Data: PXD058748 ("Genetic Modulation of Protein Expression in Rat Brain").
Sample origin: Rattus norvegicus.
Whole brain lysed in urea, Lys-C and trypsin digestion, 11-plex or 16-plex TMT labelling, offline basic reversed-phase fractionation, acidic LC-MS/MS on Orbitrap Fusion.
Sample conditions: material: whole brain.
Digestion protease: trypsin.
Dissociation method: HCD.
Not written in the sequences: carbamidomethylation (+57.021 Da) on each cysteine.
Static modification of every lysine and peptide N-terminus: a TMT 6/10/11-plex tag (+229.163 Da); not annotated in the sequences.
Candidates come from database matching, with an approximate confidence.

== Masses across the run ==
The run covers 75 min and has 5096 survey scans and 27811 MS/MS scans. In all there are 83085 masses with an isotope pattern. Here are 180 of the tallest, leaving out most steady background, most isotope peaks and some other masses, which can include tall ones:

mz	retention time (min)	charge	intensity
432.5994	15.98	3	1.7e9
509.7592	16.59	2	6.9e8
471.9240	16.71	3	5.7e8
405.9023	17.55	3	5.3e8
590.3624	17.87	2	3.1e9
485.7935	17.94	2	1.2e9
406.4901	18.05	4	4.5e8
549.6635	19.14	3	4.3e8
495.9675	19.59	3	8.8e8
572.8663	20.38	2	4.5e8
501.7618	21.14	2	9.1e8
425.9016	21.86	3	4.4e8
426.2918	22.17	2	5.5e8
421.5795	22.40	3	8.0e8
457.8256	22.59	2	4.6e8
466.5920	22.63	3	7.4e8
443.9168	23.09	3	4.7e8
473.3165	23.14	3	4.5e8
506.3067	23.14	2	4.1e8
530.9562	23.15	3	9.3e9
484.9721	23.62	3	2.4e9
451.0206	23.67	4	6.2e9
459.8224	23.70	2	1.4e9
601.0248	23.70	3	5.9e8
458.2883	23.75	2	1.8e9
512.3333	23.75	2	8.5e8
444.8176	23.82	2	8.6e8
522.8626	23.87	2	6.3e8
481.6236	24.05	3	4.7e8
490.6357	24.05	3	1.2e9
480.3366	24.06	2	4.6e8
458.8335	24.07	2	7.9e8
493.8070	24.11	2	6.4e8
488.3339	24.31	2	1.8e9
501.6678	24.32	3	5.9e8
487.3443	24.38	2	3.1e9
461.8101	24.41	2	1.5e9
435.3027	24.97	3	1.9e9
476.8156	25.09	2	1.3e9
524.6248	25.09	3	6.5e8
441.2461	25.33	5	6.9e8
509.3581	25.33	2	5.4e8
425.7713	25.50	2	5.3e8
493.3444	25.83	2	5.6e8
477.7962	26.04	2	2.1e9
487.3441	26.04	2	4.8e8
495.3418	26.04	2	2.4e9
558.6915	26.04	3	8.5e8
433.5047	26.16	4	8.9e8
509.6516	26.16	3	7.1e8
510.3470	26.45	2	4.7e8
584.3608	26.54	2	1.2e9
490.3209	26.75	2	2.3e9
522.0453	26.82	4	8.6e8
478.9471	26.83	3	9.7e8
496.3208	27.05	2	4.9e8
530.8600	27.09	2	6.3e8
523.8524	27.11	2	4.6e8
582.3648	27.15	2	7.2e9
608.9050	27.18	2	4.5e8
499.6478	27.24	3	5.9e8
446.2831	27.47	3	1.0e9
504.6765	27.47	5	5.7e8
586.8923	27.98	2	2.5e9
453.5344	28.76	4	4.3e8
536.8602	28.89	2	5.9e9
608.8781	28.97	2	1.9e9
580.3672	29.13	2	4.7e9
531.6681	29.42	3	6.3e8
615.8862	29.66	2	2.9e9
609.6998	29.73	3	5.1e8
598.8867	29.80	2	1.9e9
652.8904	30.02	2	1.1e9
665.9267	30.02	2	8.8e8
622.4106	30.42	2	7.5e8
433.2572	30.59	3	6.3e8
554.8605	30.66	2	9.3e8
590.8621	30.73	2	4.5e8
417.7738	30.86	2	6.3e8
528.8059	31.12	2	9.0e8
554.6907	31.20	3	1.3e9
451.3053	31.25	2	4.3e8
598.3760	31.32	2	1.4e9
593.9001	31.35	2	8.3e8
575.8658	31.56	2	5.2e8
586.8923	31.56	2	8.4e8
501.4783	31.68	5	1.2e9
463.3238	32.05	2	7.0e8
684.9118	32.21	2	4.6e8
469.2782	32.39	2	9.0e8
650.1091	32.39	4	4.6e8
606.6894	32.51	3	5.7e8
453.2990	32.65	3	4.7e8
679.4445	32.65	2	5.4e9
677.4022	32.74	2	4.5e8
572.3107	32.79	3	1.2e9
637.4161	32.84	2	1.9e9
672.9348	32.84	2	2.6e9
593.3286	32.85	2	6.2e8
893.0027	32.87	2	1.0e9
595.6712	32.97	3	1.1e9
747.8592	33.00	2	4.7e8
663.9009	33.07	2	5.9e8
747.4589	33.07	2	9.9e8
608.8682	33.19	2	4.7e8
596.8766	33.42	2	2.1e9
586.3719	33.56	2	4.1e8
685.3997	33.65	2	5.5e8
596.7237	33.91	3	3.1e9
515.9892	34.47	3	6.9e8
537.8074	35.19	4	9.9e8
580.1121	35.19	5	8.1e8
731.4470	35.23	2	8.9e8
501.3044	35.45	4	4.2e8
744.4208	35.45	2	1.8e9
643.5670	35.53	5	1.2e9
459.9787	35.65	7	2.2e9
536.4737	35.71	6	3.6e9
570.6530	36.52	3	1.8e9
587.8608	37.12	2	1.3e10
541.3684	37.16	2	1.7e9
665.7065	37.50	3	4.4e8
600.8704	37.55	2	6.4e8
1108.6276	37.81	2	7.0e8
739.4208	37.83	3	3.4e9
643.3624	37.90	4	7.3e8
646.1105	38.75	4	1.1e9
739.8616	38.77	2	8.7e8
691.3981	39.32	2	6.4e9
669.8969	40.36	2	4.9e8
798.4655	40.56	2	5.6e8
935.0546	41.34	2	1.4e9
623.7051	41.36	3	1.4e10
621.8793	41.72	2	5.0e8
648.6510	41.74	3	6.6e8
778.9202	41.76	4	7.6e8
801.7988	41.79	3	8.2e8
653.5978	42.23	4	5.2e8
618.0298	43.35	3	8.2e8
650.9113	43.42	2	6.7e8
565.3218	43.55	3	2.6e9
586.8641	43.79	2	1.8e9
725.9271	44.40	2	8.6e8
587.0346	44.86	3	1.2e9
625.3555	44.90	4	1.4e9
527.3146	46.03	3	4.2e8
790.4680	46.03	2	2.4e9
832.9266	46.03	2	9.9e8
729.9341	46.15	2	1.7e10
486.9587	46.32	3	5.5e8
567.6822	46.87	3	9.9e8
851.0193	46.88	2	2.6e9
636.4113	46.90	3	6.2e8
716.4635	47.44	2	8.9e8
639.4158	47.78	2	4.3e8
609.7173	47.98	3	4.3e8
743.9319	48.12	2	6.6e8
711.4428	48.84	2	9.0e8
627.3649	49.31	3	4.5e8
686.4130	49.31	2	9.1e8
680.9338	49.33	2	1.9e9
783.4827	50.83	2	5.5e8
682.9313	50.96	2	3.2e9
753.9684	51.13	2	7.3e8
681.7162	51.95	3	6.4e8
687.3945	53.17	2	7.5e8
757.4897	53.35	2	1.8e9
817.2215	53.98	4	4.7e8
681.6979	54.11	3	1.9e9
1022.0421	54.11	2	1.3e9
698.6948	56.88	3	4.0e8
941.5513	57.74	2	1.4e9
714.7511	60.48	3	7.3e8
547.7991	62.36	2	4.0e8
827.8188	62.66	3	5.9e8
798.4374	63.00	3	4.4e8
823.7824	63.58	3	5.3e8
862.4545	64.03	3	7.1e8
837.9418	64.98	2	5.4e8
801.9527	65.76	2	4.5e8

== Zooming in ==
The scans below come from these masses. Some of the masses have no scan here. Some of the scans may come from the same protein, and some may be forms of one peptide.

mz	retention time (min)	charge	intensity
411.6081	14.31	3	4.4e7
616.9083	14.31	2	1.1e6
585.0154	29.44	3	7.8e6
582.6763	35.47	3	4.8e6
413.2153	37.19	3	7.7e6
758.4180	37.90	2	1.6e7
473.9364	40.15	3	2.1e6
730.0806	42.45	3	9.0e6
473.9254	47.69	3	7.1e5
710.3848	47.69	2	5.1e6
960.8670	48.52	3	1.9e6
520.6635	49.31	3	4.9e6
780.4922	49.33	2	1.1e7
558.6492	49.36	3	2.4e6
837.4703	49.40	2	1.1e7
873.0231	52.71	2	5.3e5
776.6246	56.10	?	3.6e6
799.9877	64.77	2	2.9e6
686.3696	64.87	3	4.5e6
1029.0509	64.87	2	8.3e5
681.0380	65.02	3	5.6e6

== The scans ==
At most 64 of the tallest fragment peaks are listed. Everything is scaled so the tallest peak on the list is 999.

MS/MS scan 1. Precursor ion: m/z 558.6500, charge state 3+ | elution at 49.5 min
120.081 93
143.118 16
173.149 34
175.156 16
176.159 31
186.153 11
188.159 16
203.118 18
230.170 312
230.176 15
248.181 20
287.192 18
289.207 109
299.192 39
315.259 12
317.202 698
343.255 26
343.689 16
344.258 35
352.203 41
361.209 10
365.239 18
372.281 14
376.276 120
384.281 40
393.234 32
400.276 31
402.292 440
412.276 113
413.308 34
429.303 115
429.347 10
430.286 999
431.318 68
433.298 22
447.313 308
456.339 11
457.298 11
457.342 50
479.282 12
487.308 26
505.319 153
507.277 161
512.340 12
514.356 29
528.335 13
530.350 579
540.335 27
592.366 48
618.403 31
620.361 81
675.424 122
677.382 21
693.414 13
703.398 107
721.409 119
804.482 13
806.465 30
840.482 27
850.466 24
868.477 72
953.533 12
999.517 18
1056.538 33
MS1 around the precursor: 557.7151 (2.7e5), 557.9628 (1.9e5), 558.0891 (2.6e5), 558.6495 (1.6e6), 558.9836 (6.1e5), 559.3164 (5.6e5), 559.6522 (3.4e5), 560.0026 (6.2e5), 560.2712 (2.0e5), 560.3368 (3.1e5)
Putative peptide: YNITFMGLEK (prob. 0.99)
From: Histone deacetylase 11 (Hdac11, A0ABK0KYX2)
What each peak is:
120.081	Imm-F
230.170	tag ion
365.239	a1
376.276	y1
393.234	b1
479.282	a2
487.308	y2-H2O
505.319	y2
507.277	b2
592.366	a3
618.403	y3
620.361	b3
675.424	y4
693.414	a4
703.398	b4-H2O
721.409	b4
806.465	y5
840.482	a5
850.466	b5-H2O
868.477	b5
953.533	y6
999.517	b6
1056.538	b7

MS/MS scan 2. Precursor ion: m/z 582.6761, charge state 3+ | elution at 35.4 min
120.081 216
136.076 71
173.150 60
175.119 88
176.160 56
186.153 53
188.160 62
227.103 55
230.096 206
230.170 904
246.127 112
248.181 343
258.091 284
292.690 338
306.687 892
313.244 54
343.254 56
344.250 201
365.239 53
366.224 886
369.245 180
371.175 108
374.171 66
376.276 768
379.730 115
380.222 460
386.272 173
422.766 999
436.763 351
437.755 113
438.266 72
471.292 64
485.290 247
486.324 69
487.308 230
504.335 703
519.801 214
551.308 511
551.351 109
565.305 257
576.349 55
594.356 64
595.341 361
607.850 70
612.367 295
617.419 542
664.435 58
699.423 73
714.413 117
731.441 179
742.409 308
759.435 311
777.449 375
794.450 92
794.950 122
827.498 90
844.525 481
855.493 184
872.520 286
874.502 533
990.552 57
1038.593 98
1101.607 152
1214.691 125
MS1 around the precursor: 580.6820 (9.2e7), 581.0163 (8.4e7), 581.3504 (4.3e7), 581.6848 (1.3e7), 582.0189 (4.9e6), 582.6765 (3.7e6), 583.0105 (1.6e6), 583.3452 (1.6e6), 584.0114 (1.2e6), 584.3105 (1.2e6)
Putative peptide: RPEFLPCLQK (prob. 0.99)
From: Lanosterol synthase (Lss, P48450)
What each peak is:
120.081	Imm-F
227.103	int(PE)
230.096	int(PC-CO)
230.170	tag ion
258.091	int(PC)
306.687	b3^2
371.175	int(LPC)
374.171	int(PEF)
376.276	y1
380.222	b4^2
386.272	b1
436.763	b5^2
437.755	y5^2
485.290	b6^2
486.324	y2-H2O
487.308	y2-NH3
504.335	y2
565.305	b7^2
594.356	b3-H2O
595.341	b3-NH3
612.367	b3
617.419	y3
731.441	a4
742.409	b4-NH3
759.435	b4
777.449	y4
844.525	a5
855.493	b5-NH3
872.520	b5
874.502	y5

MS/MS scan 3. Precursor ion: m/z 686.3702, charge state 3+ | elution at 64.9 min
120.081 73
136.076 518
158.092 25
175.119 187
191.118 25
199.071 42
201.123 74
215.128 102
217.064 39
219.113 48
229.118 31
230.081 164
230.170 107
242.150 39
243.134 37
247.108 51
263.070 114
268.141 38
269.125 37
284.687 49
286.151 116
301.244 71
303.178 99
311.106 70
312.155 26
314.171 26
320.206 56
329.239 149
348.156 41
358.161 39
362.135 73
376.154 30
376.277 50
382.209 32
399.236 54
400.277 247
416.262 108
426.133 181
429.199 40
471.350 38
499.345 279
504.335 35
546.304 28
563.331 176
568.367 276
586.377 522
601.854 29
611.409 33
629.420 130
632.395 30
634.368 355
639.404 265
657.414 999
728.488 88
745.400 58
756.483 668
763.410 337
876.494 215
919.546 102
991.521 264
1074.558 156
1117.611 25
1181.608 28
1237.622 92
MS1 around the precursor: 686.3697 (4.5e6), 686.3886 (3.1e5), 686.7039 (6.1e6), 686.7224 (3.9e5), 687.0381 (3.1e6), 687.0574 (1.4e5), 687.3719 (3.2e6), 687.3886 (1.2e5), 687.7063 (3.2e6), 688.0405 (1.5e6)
Putative peptide: VAVSAVYM[Oxidation]DLEAFLQR (prob. 0.99)
From: Exopolyphosphatase PRUNE1 (Prune1, Q6AYG3)
What each peak is:
120.081	Imm-F
136.076	Imm-Y
158.092	y1-NH3
175.119	y1
191.118	int(AF-CO)
201.123	int(DL-CO)
219.113	int(AF)
229.118	int(DL)
230.170	tag ion
242.150	int(LQ)
243.134	int(LE)
263.070	int(M[Oxidation]D)
286.151	y2-NH3
301.244	a1
303.178	y2
311.106	int(YM[Oxidation])
314.171	int(LEA)
329.239	b1
348.156	int(EAF)
358.161	int(DLE)
376.154	int(M[Oxidation]DL)
382.209	y6^2
399.236	y3-NH3
400.277	b2
416.262	y3
426.133	int(YM[Oxidation]D)
429.199	int(DLEA)
471.350	a3
499.345	b3
546.304	y4-NH3
563.331	y4
568.367	b4-H2O
586.377	b4
629.420	a5
634.368	y5
639.404	b5-H2O
657.414	b5
728.488	a6
745.400	y6-H2O
756.483	b6
763.410	y6
876.494	y7
919.546	b7
991.521	y8
1074.558	y9-CH4SO
1117.611	b9-CH4SO
1181.608	b9
1237.622	y10-CH4SO

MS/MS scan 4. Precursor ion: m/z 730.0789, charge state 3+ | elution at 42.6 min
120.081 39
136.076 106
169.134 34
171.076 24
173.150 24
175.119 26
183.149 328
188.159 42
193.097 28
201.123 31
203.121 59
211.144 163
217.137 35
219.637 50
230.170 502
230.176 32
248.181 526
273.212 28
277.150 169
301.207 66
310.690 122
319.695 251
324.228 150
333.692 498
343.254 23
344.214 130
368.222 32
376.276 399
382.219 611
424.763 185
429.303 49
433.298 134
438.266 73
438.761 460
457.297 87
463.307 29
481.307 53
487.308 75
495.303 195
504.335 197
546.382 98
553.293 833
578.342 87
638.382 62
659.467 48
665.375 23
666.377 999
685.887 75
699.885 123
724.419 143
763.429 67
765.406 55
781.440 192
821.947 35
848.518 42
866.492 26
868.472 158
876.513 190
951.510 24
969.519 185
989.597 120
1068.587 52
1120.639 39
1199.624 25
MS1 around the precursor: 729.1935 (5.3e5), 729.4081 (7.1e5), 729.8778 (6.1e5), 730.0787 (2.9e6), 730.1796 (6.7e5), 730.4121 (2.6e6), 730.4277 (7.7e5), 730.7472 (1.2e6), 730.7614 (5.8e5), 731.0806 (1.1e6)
Putative peptide: AHDIPILMVTSGGYQK (prob. 0.99)
From: Histone deacetylase 11 (Hdac11, A0ABK0KYX2)
What each peak is:
136.076	Imm-Y
183.149	int(IP-CO)
201.123	int(VT)
211.144	int(IP)
219.637	b2^2
230.170	tag ion
273.212	a1
277.150	b3^2
301.207	b1
324.228	int(IPI)
333.692	b4^2
376.276	y1
382.219	b5^2
438.266	b2
438.761	b6^2
487.308	y2-NH3
495.303	b7^2
504.335	y2
553.293	b3
638.382	a4
666.377	b4
724.419	y4
763.429	b5
781.440	y5
848.518	a6
868.472	y6
876.513	b6
951.510	y7-H2O
969.519	y7
989.597	b7
1068.587	y8
1120.639	b8
1199.624	y9

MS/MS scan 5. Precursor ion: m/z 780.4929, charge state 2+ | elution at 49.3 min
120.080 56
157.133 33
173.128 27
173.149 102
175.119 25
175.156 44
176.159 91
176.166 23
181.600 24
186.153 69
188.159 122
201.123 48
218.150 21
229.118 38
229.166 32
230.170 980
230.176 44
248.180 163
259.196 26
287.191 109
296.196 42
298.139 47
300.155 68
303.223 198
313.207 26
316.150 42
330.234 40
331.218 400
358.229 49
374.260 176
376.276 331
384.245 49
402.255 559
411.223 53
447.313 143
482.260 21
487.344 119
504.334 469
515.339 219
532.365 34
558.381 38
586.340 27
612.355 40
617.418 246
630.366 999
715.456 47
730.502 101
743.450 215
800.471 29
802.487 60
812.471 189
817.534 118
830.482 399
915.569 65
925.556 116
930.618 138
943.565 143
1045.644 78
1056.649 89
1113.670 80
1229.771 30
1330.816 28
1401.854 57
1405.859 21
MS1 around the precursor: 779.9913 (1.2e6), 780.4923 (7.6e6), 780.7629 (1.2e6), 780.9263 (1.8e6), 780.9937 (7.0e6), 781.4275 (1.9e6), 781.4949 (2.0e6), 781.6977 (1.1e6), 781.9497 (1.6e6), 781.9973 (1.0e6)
Putative peptide: TAIDLSLLGAK (prob. 0.99)
From: F-actin monooxygenase (Mical3, A0A8I6A4K7)
What each peak is:
173.128	int(LS-CO)
201.123	int(LS)
229.118	int(ID)
230.170	tag ion
298.139	int(DLS-H2O)
300.155	int(AID)
303.223	a1
316.150	int(DLS)
331.218	b1
374.260	a2
376.276	y1
384.245	b2-H2O
402.255	b2
447.313	y2
487.344	a3
504.334	y3
515.339	b3
612.355	b4-H2O
617.418	y4
630.366	b4
715.456	a5
730.502	y5
743.450	b5
802.487	a6
812.471	b6-H2O
817.534	y6
830.482	b6
915.569	a7
925.556	b7-H2O
930.618	y7
943.565	b7
1045.644	y8
1056.649	b8
1113.670	b9
1229.771	y10

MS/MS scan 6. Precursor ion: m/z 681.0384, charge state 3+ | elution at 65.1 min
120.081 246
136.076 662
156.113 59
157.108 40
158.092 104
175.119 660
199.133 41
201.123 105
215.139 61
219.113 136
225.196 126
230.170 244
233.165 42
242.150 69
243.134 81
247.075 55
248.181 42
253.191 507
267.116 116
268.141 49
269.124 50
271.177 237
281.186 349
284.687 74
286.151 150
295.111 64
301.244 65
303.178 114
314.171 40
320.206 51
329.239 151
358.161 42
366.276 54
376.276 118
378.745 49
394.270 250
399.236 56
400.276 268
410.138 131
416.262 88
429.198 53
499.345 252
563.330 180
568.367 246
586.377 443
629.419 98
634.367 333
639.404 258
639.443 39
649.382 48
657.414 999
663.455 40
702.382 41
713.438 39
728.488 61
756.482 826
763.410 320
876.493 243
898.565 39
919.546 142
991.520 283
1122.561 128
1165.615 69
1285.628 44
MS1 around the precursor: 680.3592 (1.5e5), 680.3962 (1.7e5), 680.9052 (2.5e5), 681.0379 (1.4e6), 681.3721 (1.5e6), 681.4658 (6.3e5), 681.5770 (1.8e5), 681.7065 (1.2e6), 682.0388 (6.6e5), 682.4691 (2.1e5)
Against scan 3, this peptide measures about 16.00 Da lighter. Shared peaks include scan 3's y1, y2, y3, y4, y5, y6, y7 and y8. Shifted by that mass: that scan's b9 to 1165.615.
Putative peptide: VAVSAVYMDLEAFLQR (prob. 0.99)
From: Exopolyphosphatase PRUNE1 (Prune1, Q6AYG3)
What each peak is:
120.081	Imm-F
136.076	Imm-Y
157.108	y1-H2O
158.092	y1-NH3
175.119	y1
215.139	int(LE-CO)
219.113	int(AF)
230.170	tag ion
242.150	int(LQ)
243.134	int(LE)
247.075	int(MD)
267.116	int(YM-CO)
286.151	y2-NH3
295.111	int(YM)
301.244	a1
303.178	y2
314.171	int(LEA)
329.239	b1
358.161	int(DLE)
399.236	y3-NH3
400.276	b2
410.138	int(YMD)
416.262	y3
429.198	int(DLEA)
499.345	b3
563.330	y4
568.367	b4-H2O
586.377	b4
629.419	a5
634.367	y5
639.404	b5-H2O
657.414	b5
728.488	a6
756.482	b6
763.410	y6
876.493	y7
919.546	b7
991.520	y8
1122.561	y9
1165.615	b9
1285.628	y10

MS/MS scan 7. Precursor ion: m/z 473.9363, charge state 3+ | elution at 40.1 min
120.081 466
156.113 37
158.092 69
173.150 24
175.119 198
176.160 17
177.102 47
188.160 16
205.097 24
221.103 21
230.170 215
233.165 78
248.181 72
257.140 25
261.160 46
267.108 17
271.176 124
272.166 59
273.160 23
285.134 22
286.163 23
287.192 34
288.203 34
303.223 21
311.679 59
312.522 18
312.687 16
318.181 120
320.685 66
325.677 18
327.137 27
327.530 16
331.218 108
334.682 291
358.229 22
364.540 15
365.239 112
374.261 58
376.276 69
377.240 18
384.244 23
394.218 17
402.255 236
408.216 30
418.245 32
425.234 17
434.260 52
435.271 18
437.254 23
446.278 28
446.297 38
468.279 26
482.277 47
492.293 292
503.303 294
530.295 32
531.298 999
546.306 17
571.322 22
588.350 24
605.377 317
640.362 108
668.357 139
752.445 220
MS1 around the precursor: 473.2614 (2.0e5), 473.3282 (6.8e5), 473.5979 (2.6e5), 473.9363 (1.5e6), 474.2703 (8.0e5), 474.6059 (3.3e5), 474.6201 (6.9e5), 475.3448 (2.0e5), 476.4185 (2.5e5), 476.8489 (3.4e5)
Putative peptide: TAEHFLGFLR (prob. 0.99)
From: DNA 5'-3' helicase (Ercc2, A0A8I6AH26)
What each peak is:
120.081	Imm-F
158.092	y1-NH3
175.119	y1
177.102	int(GF-CO)
205.097	int(GF)
230.170	tag ion
233.165	int(FL-CO)
257.140	int(HF-CO)
261.160	int(FL)
267.108	int(EH)
271.176	y2-NH3
285.134	int(HF)
288.203	y2
303.223	a1
318.181	int(FLG)
325.677	b4-H2O^2
331.218	b1
334.682	b4^2
374.261	a2
384.244	b2-H2O
402.255	b2
408.216	b5^2
418.245	y3-NH3
435.271	y3
492.293	y4
503.303	a3
531.298	b3
588.350	y5-NH3
605.377	y5
640.362	a4
668.357	b4
752.445	y6

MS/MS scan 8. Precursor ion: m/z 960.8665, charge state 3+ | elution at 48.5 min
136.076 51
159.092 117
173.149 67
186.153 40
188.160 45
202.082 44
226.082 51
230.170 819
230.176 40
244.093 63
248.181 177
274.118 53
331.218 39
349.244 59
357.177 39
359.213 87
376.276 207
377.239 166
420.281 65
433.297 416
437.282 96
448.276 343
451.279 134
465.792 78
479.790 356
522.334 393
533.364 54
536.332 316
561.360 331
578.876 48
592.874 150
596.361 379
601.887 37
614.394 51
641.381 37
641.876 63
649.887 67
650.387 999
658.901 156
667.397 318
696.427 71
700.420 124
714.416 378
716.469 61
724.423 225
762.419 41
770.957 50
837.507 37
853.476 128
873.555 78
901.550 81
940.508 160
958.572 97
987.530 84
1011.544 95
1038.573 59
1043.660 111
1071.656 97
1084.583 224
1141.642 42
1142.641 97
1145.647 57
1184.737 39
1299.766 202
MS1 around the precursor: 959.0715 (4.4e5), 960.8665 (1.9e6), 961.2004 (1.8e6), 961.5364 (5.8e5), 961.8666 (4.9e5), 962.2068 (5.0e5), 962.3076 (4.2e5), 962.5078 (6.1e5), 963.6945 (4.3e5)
Putative peptide: EKGQGLLDQISNQASWAYGK (prob. 0.99)
From: SEC14 domain and spectrin repeat-containing protein 1 (Sestd1, B5DFL9)
What each peak is:
136.076	Imm-Y
159.092	Imm-W
202.082	int(SN)
230.170	tag ion
244.093	int(DQ)
274.118	int(SW)
331.218	a1
357.177	int(LDQ)
359.213	b1
376.276	y1
433.297	y2
451.279	b4^2
479.790	b5^2
536.332	b6^2
592.874	b7^2
596.361	y3
641.381	b8-H2O^2
641.876	b8-NH3^2
650.387	b8^2
667.397	y4
714.416	b9^2
716.469	b2
770.957	b10^2
853.476	y5
873.555	a4
901.550	b4
940.508	y6
958.572	b5
1011.544	y7
1043.660	a6
1071.656	b6
1184.737	b7
1299.766	b8

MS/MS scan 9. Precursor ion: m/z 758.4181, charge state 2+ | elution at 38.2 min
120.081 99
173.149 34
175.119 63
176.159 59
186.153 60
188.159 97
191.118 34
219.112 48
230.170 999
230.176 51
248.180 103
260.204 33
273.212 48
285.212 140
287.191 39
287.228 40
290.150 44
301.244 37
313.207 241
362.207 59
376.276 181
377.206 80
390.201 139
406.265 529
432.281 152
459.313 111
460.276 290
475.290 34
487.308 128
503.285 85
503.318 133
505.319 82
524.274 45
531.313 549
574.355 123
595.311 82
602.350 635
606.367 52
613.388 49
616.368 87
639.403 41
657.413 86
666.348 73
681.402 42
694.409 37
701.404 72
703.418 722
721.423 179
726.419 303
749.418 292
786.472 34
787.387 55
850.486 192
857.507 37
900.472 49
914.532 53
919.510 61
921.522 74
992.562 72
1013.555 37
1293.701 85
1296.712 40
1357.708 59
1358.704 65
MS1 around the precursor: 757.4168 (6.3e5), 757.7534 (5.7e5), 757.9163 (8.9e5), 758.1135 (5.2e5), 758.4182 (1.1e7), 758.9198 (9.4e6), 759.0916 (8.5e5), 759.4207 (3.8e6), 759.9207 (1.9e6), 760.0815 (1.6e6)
Putative peptide: CLIIGAGPCGLR (prob. 0.85)
From: F-actin monooxygenase (Mical3, A0A8I6A4K7)
What each peak is:
175.119	y1
230.170	tag ion
362.207	a1
390.201	b1
475.290	a2
503.285	b2
616.368	b3
749.418	p-H2O^2
786.472	b5
787.387	y8
857.507	b6
900.472	y9
914.532	b7
1013.555	y10

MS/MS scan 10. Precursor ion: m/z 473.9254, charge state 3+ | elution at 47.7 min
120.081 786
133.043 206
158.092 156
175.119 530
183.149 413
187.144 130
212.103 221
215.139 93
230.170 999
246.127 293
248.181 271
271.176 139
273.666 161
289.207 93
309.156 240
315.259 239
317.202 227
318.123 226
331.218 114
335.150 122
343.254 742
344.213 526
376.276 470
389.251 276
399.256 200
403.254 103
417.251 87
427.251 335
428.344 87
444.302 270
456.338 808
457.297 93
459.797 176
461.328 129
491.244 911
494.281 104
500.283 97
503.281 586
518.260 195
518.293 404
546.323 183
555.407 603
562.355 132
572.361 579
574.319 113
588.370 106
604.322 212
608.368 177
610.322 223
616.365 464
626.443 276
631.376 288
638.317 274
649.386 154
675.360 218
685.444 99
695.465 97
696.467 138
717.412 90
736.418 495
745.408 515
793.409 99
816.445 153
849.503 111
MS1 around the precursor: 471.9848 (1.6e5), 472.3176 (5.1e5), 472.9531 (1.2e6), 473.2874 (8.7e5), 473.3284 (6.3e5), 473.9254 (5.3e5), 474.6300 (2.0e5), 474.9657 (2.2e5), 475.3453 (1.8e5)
Putative peptide: SWIEALGVCR (prob. 0.99)
From: C-type mannose receptor 2 (Mrc2, Q4TU93)
What each peak is:
133.043	Imm-C(cam)
158.092	y1-NH3
175.119	y1
230.170	tag ion
289.207	a1
317.202	b1
318.123	y2-NH3
335.150	y2
491.244	y4
503.281	b2
588.370	a3
604.322	y5
616.365	b3
675.360	y6
717.412	a4
745.408	b4
816.445	b5

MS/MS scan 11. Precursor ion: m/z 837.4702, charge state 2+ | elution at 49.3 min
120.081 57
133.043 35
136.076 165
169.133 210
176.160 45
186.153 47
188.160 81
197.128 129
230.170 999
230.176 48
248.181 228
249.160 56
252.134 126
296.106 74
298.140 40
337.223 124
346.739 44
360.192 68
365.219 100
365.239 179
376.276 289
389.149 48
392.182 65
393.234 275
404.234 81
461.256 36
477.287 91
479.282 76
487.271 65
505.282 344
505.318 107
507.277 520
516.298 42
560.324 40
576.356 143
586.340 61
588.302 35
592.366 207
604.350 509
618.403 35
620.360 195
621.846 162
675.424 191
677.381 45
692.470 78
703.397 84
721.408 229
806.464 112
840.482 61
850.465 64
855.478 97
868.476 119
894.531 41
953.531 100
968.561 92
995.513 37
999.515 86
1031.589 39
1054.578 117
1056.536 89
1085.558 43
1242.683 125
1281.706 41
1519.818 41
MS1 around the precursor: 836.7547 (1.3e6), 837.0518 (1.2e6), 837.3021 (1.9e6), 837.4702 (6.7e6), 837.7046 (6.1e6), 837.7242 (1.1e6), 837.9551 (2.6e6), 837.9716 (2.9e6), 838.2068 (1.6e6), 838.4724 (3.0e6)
Same neutral mass as scan 1, at another charge and at about the same time. The peaks in common include scan 1's b6, b7, y1, y2, y3, y4, y5 and y6.
Putative peptide: YNITFMGLEK (prob. 0.99)
From: Histone deacetylase 11 (Hdac11, A0ABK0KYX2)
What each peak is:
120.081	Imm-F
136.076	Imm-Y
230.170	tag ion
365.239	a1
376.276	y1
393.234	b1
479.282	a2
505.318	y2
507.277	b2
592.366	a3
618.403	y3
620.360	b3
675.424	y4
703.397	b4-H2O
721.408	b4
806.464	y5
840.482	a5
850.465	b5-H2O
868.476	b5
953.531	y6
999.515	b6
1054.578	y7
1056.536	b7
1281.706	y9

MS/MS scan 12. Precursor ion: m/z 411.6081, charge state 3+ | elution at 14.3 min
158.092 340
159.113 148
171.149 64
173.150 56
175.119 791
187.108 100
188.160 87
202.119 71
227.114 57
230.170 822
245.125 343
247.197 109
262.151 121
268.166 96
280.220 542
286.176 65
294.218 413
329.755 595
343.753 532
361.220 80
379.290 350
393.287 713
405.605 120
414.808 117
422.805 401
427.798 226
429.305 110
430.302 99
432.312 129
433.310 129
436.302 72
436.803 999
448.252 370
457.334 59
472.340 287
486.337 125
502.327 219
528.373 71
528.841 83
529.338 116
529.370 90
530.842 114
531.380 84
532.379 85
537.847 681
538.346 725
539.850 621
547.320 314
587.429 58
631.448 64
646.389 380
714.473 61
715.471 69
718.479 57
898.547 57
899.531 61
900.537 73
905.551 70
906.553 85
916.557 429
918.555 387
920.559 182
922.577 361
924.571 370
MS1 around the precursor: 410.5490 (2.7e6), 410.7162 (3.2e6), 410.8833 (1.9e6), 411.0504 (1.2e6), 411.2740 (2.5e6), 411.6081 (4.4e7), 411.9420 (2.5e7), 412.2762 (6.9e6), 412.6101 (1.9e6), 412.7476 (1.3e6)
Putative peptide: KVVSVSR (prob. 0.99)
From: Guanine nucleotide-binding protein-like 1 (Gnl1, Q6MG06)
What each peak is:
158.092	y1-NH3
175.119	y1
230.170	tag ion
245.125	y2-NH3
262.151	y2
268.166	int(VVS-H2O)
286.176	int(VVS)
294.218	b1^2
343.753	b2^2
361.220	y3
393.287	b3^2
405.605	p-H2O^3
427.798	b4-H2O^2
436.803	b4^2
448.252	y4
486.337	b5^2
547.320	y5
587.429	b1
646.389	y6

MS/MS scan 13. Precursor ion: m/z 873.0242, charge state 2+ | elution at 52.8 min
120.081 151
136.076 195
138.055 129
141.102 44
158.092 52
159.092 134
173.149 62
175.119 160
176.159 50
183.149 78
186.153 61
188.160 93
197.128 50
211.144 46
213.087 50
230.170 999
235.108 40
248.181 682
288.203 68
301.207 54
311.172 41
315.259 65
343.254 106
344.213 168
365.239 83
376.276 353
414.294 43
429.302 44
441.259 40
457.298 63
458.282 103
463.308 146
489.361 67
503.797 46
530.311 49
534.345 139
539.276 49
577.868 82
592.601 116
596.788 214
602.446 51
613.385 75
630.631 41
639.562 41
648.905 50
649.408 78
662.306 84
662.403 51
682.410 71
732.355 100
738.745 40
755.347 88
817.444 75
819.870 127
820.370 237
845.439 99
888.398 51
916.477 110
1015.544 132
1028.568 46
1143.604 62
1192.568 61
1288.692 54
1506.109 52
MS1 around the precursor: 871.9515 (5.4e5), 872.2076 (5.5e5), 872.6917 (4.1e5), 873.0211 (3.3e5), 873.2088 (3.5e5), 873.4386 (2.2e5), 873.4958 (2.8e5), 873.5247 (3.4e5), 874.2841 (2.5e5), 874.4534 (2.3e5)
Putative peptide: LDCNLAVQLLK (prob. 0.99)
From: Tight junction associated protein 1 (Tjap1, A0A8I6GDP5)
What each peak is:
230.170	tag ion
315.259	a1
343.254	b1
376.276	y1
458.282	b2
489.361	y2
602.446	y3
732.355	b4
817.444	a5
845.439	b5
916.477	b6
1015.544	b7
1143.604	b8

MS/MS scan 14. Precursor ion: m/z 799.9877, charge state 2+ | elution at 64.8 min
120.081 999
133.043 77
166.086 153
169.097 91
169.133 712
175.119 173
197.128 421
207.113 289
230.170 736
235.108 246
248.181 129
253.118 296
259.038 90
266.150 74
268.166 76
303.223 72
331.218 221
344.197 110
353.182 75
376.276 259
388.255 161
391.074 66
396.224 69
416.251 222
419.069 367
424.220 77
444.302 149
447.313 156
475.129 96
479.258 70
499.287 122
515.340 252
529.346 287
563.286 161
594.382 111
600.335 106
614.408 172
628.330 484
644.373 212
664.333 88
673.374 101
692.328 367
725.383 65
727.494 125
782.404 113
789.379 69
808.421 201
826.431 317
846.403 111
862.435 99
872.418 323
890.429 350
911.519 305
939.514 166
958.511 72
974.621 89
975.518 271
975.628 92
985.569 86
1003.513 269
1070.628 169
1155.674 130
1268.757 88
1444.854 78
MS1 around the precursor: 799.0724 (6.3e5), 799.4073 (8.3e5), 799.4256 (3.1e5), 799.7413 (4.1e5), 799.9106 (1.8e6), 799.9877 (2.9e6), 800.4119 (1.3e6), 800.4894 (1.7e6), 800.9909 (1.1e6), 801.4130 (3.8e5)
Putative peptide: TIAVLLDDILQR (prob. 0.99)
From: Ccdc126 protein (Ccdc126, F7ERE0)
What each peak is:
175.119	y1
230.170	tag ion
303.223	a1
331.218	b1
444.302	b2
515.340	b3
529.346	y4
614.408	b4
644.373	y5
727.494	b5
985.569	y8
1070.628	b8
1155.674	y10
1268.757	y11

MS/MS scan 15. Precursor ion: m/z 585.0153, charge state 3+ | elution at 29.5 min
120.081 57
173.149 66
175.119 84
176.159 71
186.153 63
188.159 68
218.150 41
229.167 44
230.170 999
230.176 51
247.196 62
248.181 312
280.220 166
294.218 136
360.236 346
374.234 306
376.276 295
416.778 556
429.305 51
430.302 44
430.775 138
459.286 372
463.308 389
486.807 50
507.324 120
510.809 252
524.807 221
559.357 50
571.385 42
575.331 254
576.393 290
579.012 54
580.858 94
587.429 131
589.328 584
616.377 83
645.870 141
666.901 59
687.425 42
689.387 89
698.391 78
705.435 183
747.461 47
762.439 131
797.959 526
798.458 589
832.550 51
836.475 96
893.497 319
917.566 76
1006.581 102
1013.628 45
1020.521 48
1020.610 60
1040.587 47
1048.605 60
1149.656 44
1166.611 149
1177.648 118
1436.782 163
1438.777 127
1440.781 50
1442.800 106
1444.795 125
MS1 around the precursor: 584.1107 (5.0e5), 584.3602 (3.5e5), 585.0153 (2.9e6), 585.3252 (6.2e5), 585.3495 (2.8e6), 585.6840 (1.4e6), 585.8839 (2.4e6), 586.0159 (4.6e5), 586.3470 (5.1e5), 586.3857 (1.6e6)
Putative peptide: KCIGMELSK (prob. 0.99)
From: Oxysterol-binding protein-related protein 1 (Osbpl1a, Q8K4M9)
What each peak is:
230.170	tag ion
294.218	b1^2
374.234	b2^2
376.276	y1
430.775	b3^2
459.286	b4^2
463.308	y2
524.807	b5^2
576.393	y3
579.012	p-H2O^3
587.429	b1
589.328	b6^2
645.870	b7^2
687.425	y4-H2O
689.387	b8^2
705.435	y4
747.461	b2
832.550	a3
836.475	y5
893.497	y6
917.566	b4
1006.581	y7
1020.610	a5
1048.605	b5
1149.656	a6
1166.611	y8
1177.648	b6

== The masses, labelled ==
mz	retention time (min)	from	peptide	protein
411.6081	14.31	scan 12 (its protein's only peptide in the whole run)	KVVSVSR	Gnl1 (rests on one peptide)
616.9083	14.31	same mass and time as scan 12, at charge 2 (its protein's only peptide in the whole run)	KVVSVSR	Gnl1 (rests on one peptide)
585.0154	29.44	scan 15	KCIGMELSK	Osbpl1a
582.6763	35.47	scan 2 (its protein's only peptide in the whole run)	RPEFLPCLQK	Lss (rests on one peptide)
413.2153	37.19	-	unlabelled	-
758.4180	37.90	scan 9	CLIIGAGPCGLR	Mical3
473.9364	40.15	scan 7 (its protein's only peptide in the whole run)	TAEHFLGFLR	Ercc2 (rests on one peptide)
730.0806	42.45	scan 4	AHDIPILMVTSGGYQK	Hdac11
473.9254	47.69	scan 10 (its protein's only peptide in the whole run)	SWIEALGVCR	Mrc2 (rests on one peptide)
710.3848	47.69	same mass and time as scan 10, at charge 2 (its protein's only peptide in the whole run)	SWIEALGVCR	Mrc2 (rests on one peptide)
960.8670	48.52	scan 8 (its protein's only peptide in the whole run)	EKGQGLLDQISNQASWAYGK	Sestd1 (rests on one peptide)
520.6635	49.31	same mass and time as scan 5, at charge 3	TAIDLSLLGAK	Mical3
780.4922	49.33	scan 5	TAIDLSLLGAK	Mical3
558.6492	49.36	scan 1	YNITFMGLEK	Hdac11
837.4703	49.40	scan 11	YNITFMGLEK	Hdac11
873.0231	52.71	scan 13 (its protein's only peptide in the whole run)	LDCNLAVQLLK	Tjap1 (rests on one peptide)
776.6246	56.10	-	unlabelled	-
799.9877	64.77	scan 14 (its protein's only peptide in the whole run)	TIAVLLDDILQR	Ccdc126 (rests on one peptide)
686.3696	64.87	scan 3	VAVSAVYM[Oxidation]DLEAFLQR	Prune1
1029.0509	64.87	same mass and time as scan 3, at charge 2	VAVSAVYM[Oxidation]DLEAFLQR	Prune1
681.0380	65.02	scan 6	VAVSAVYMDLEAFLQR	Prune1

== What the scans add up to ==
- Scans 1, 4 and 11: 2 peptides of Histone deacetylase 11 (Hdac11, A0ABK0KYX2). These scans cover residues 113-122 and 380-395 of its 436 residues.
- Scans 5 and 9: 2 peptides of F-actin monooxygenase (Mical3, A0A8I6A4K7). These scans cover residues 89-111 of its 2200 residues.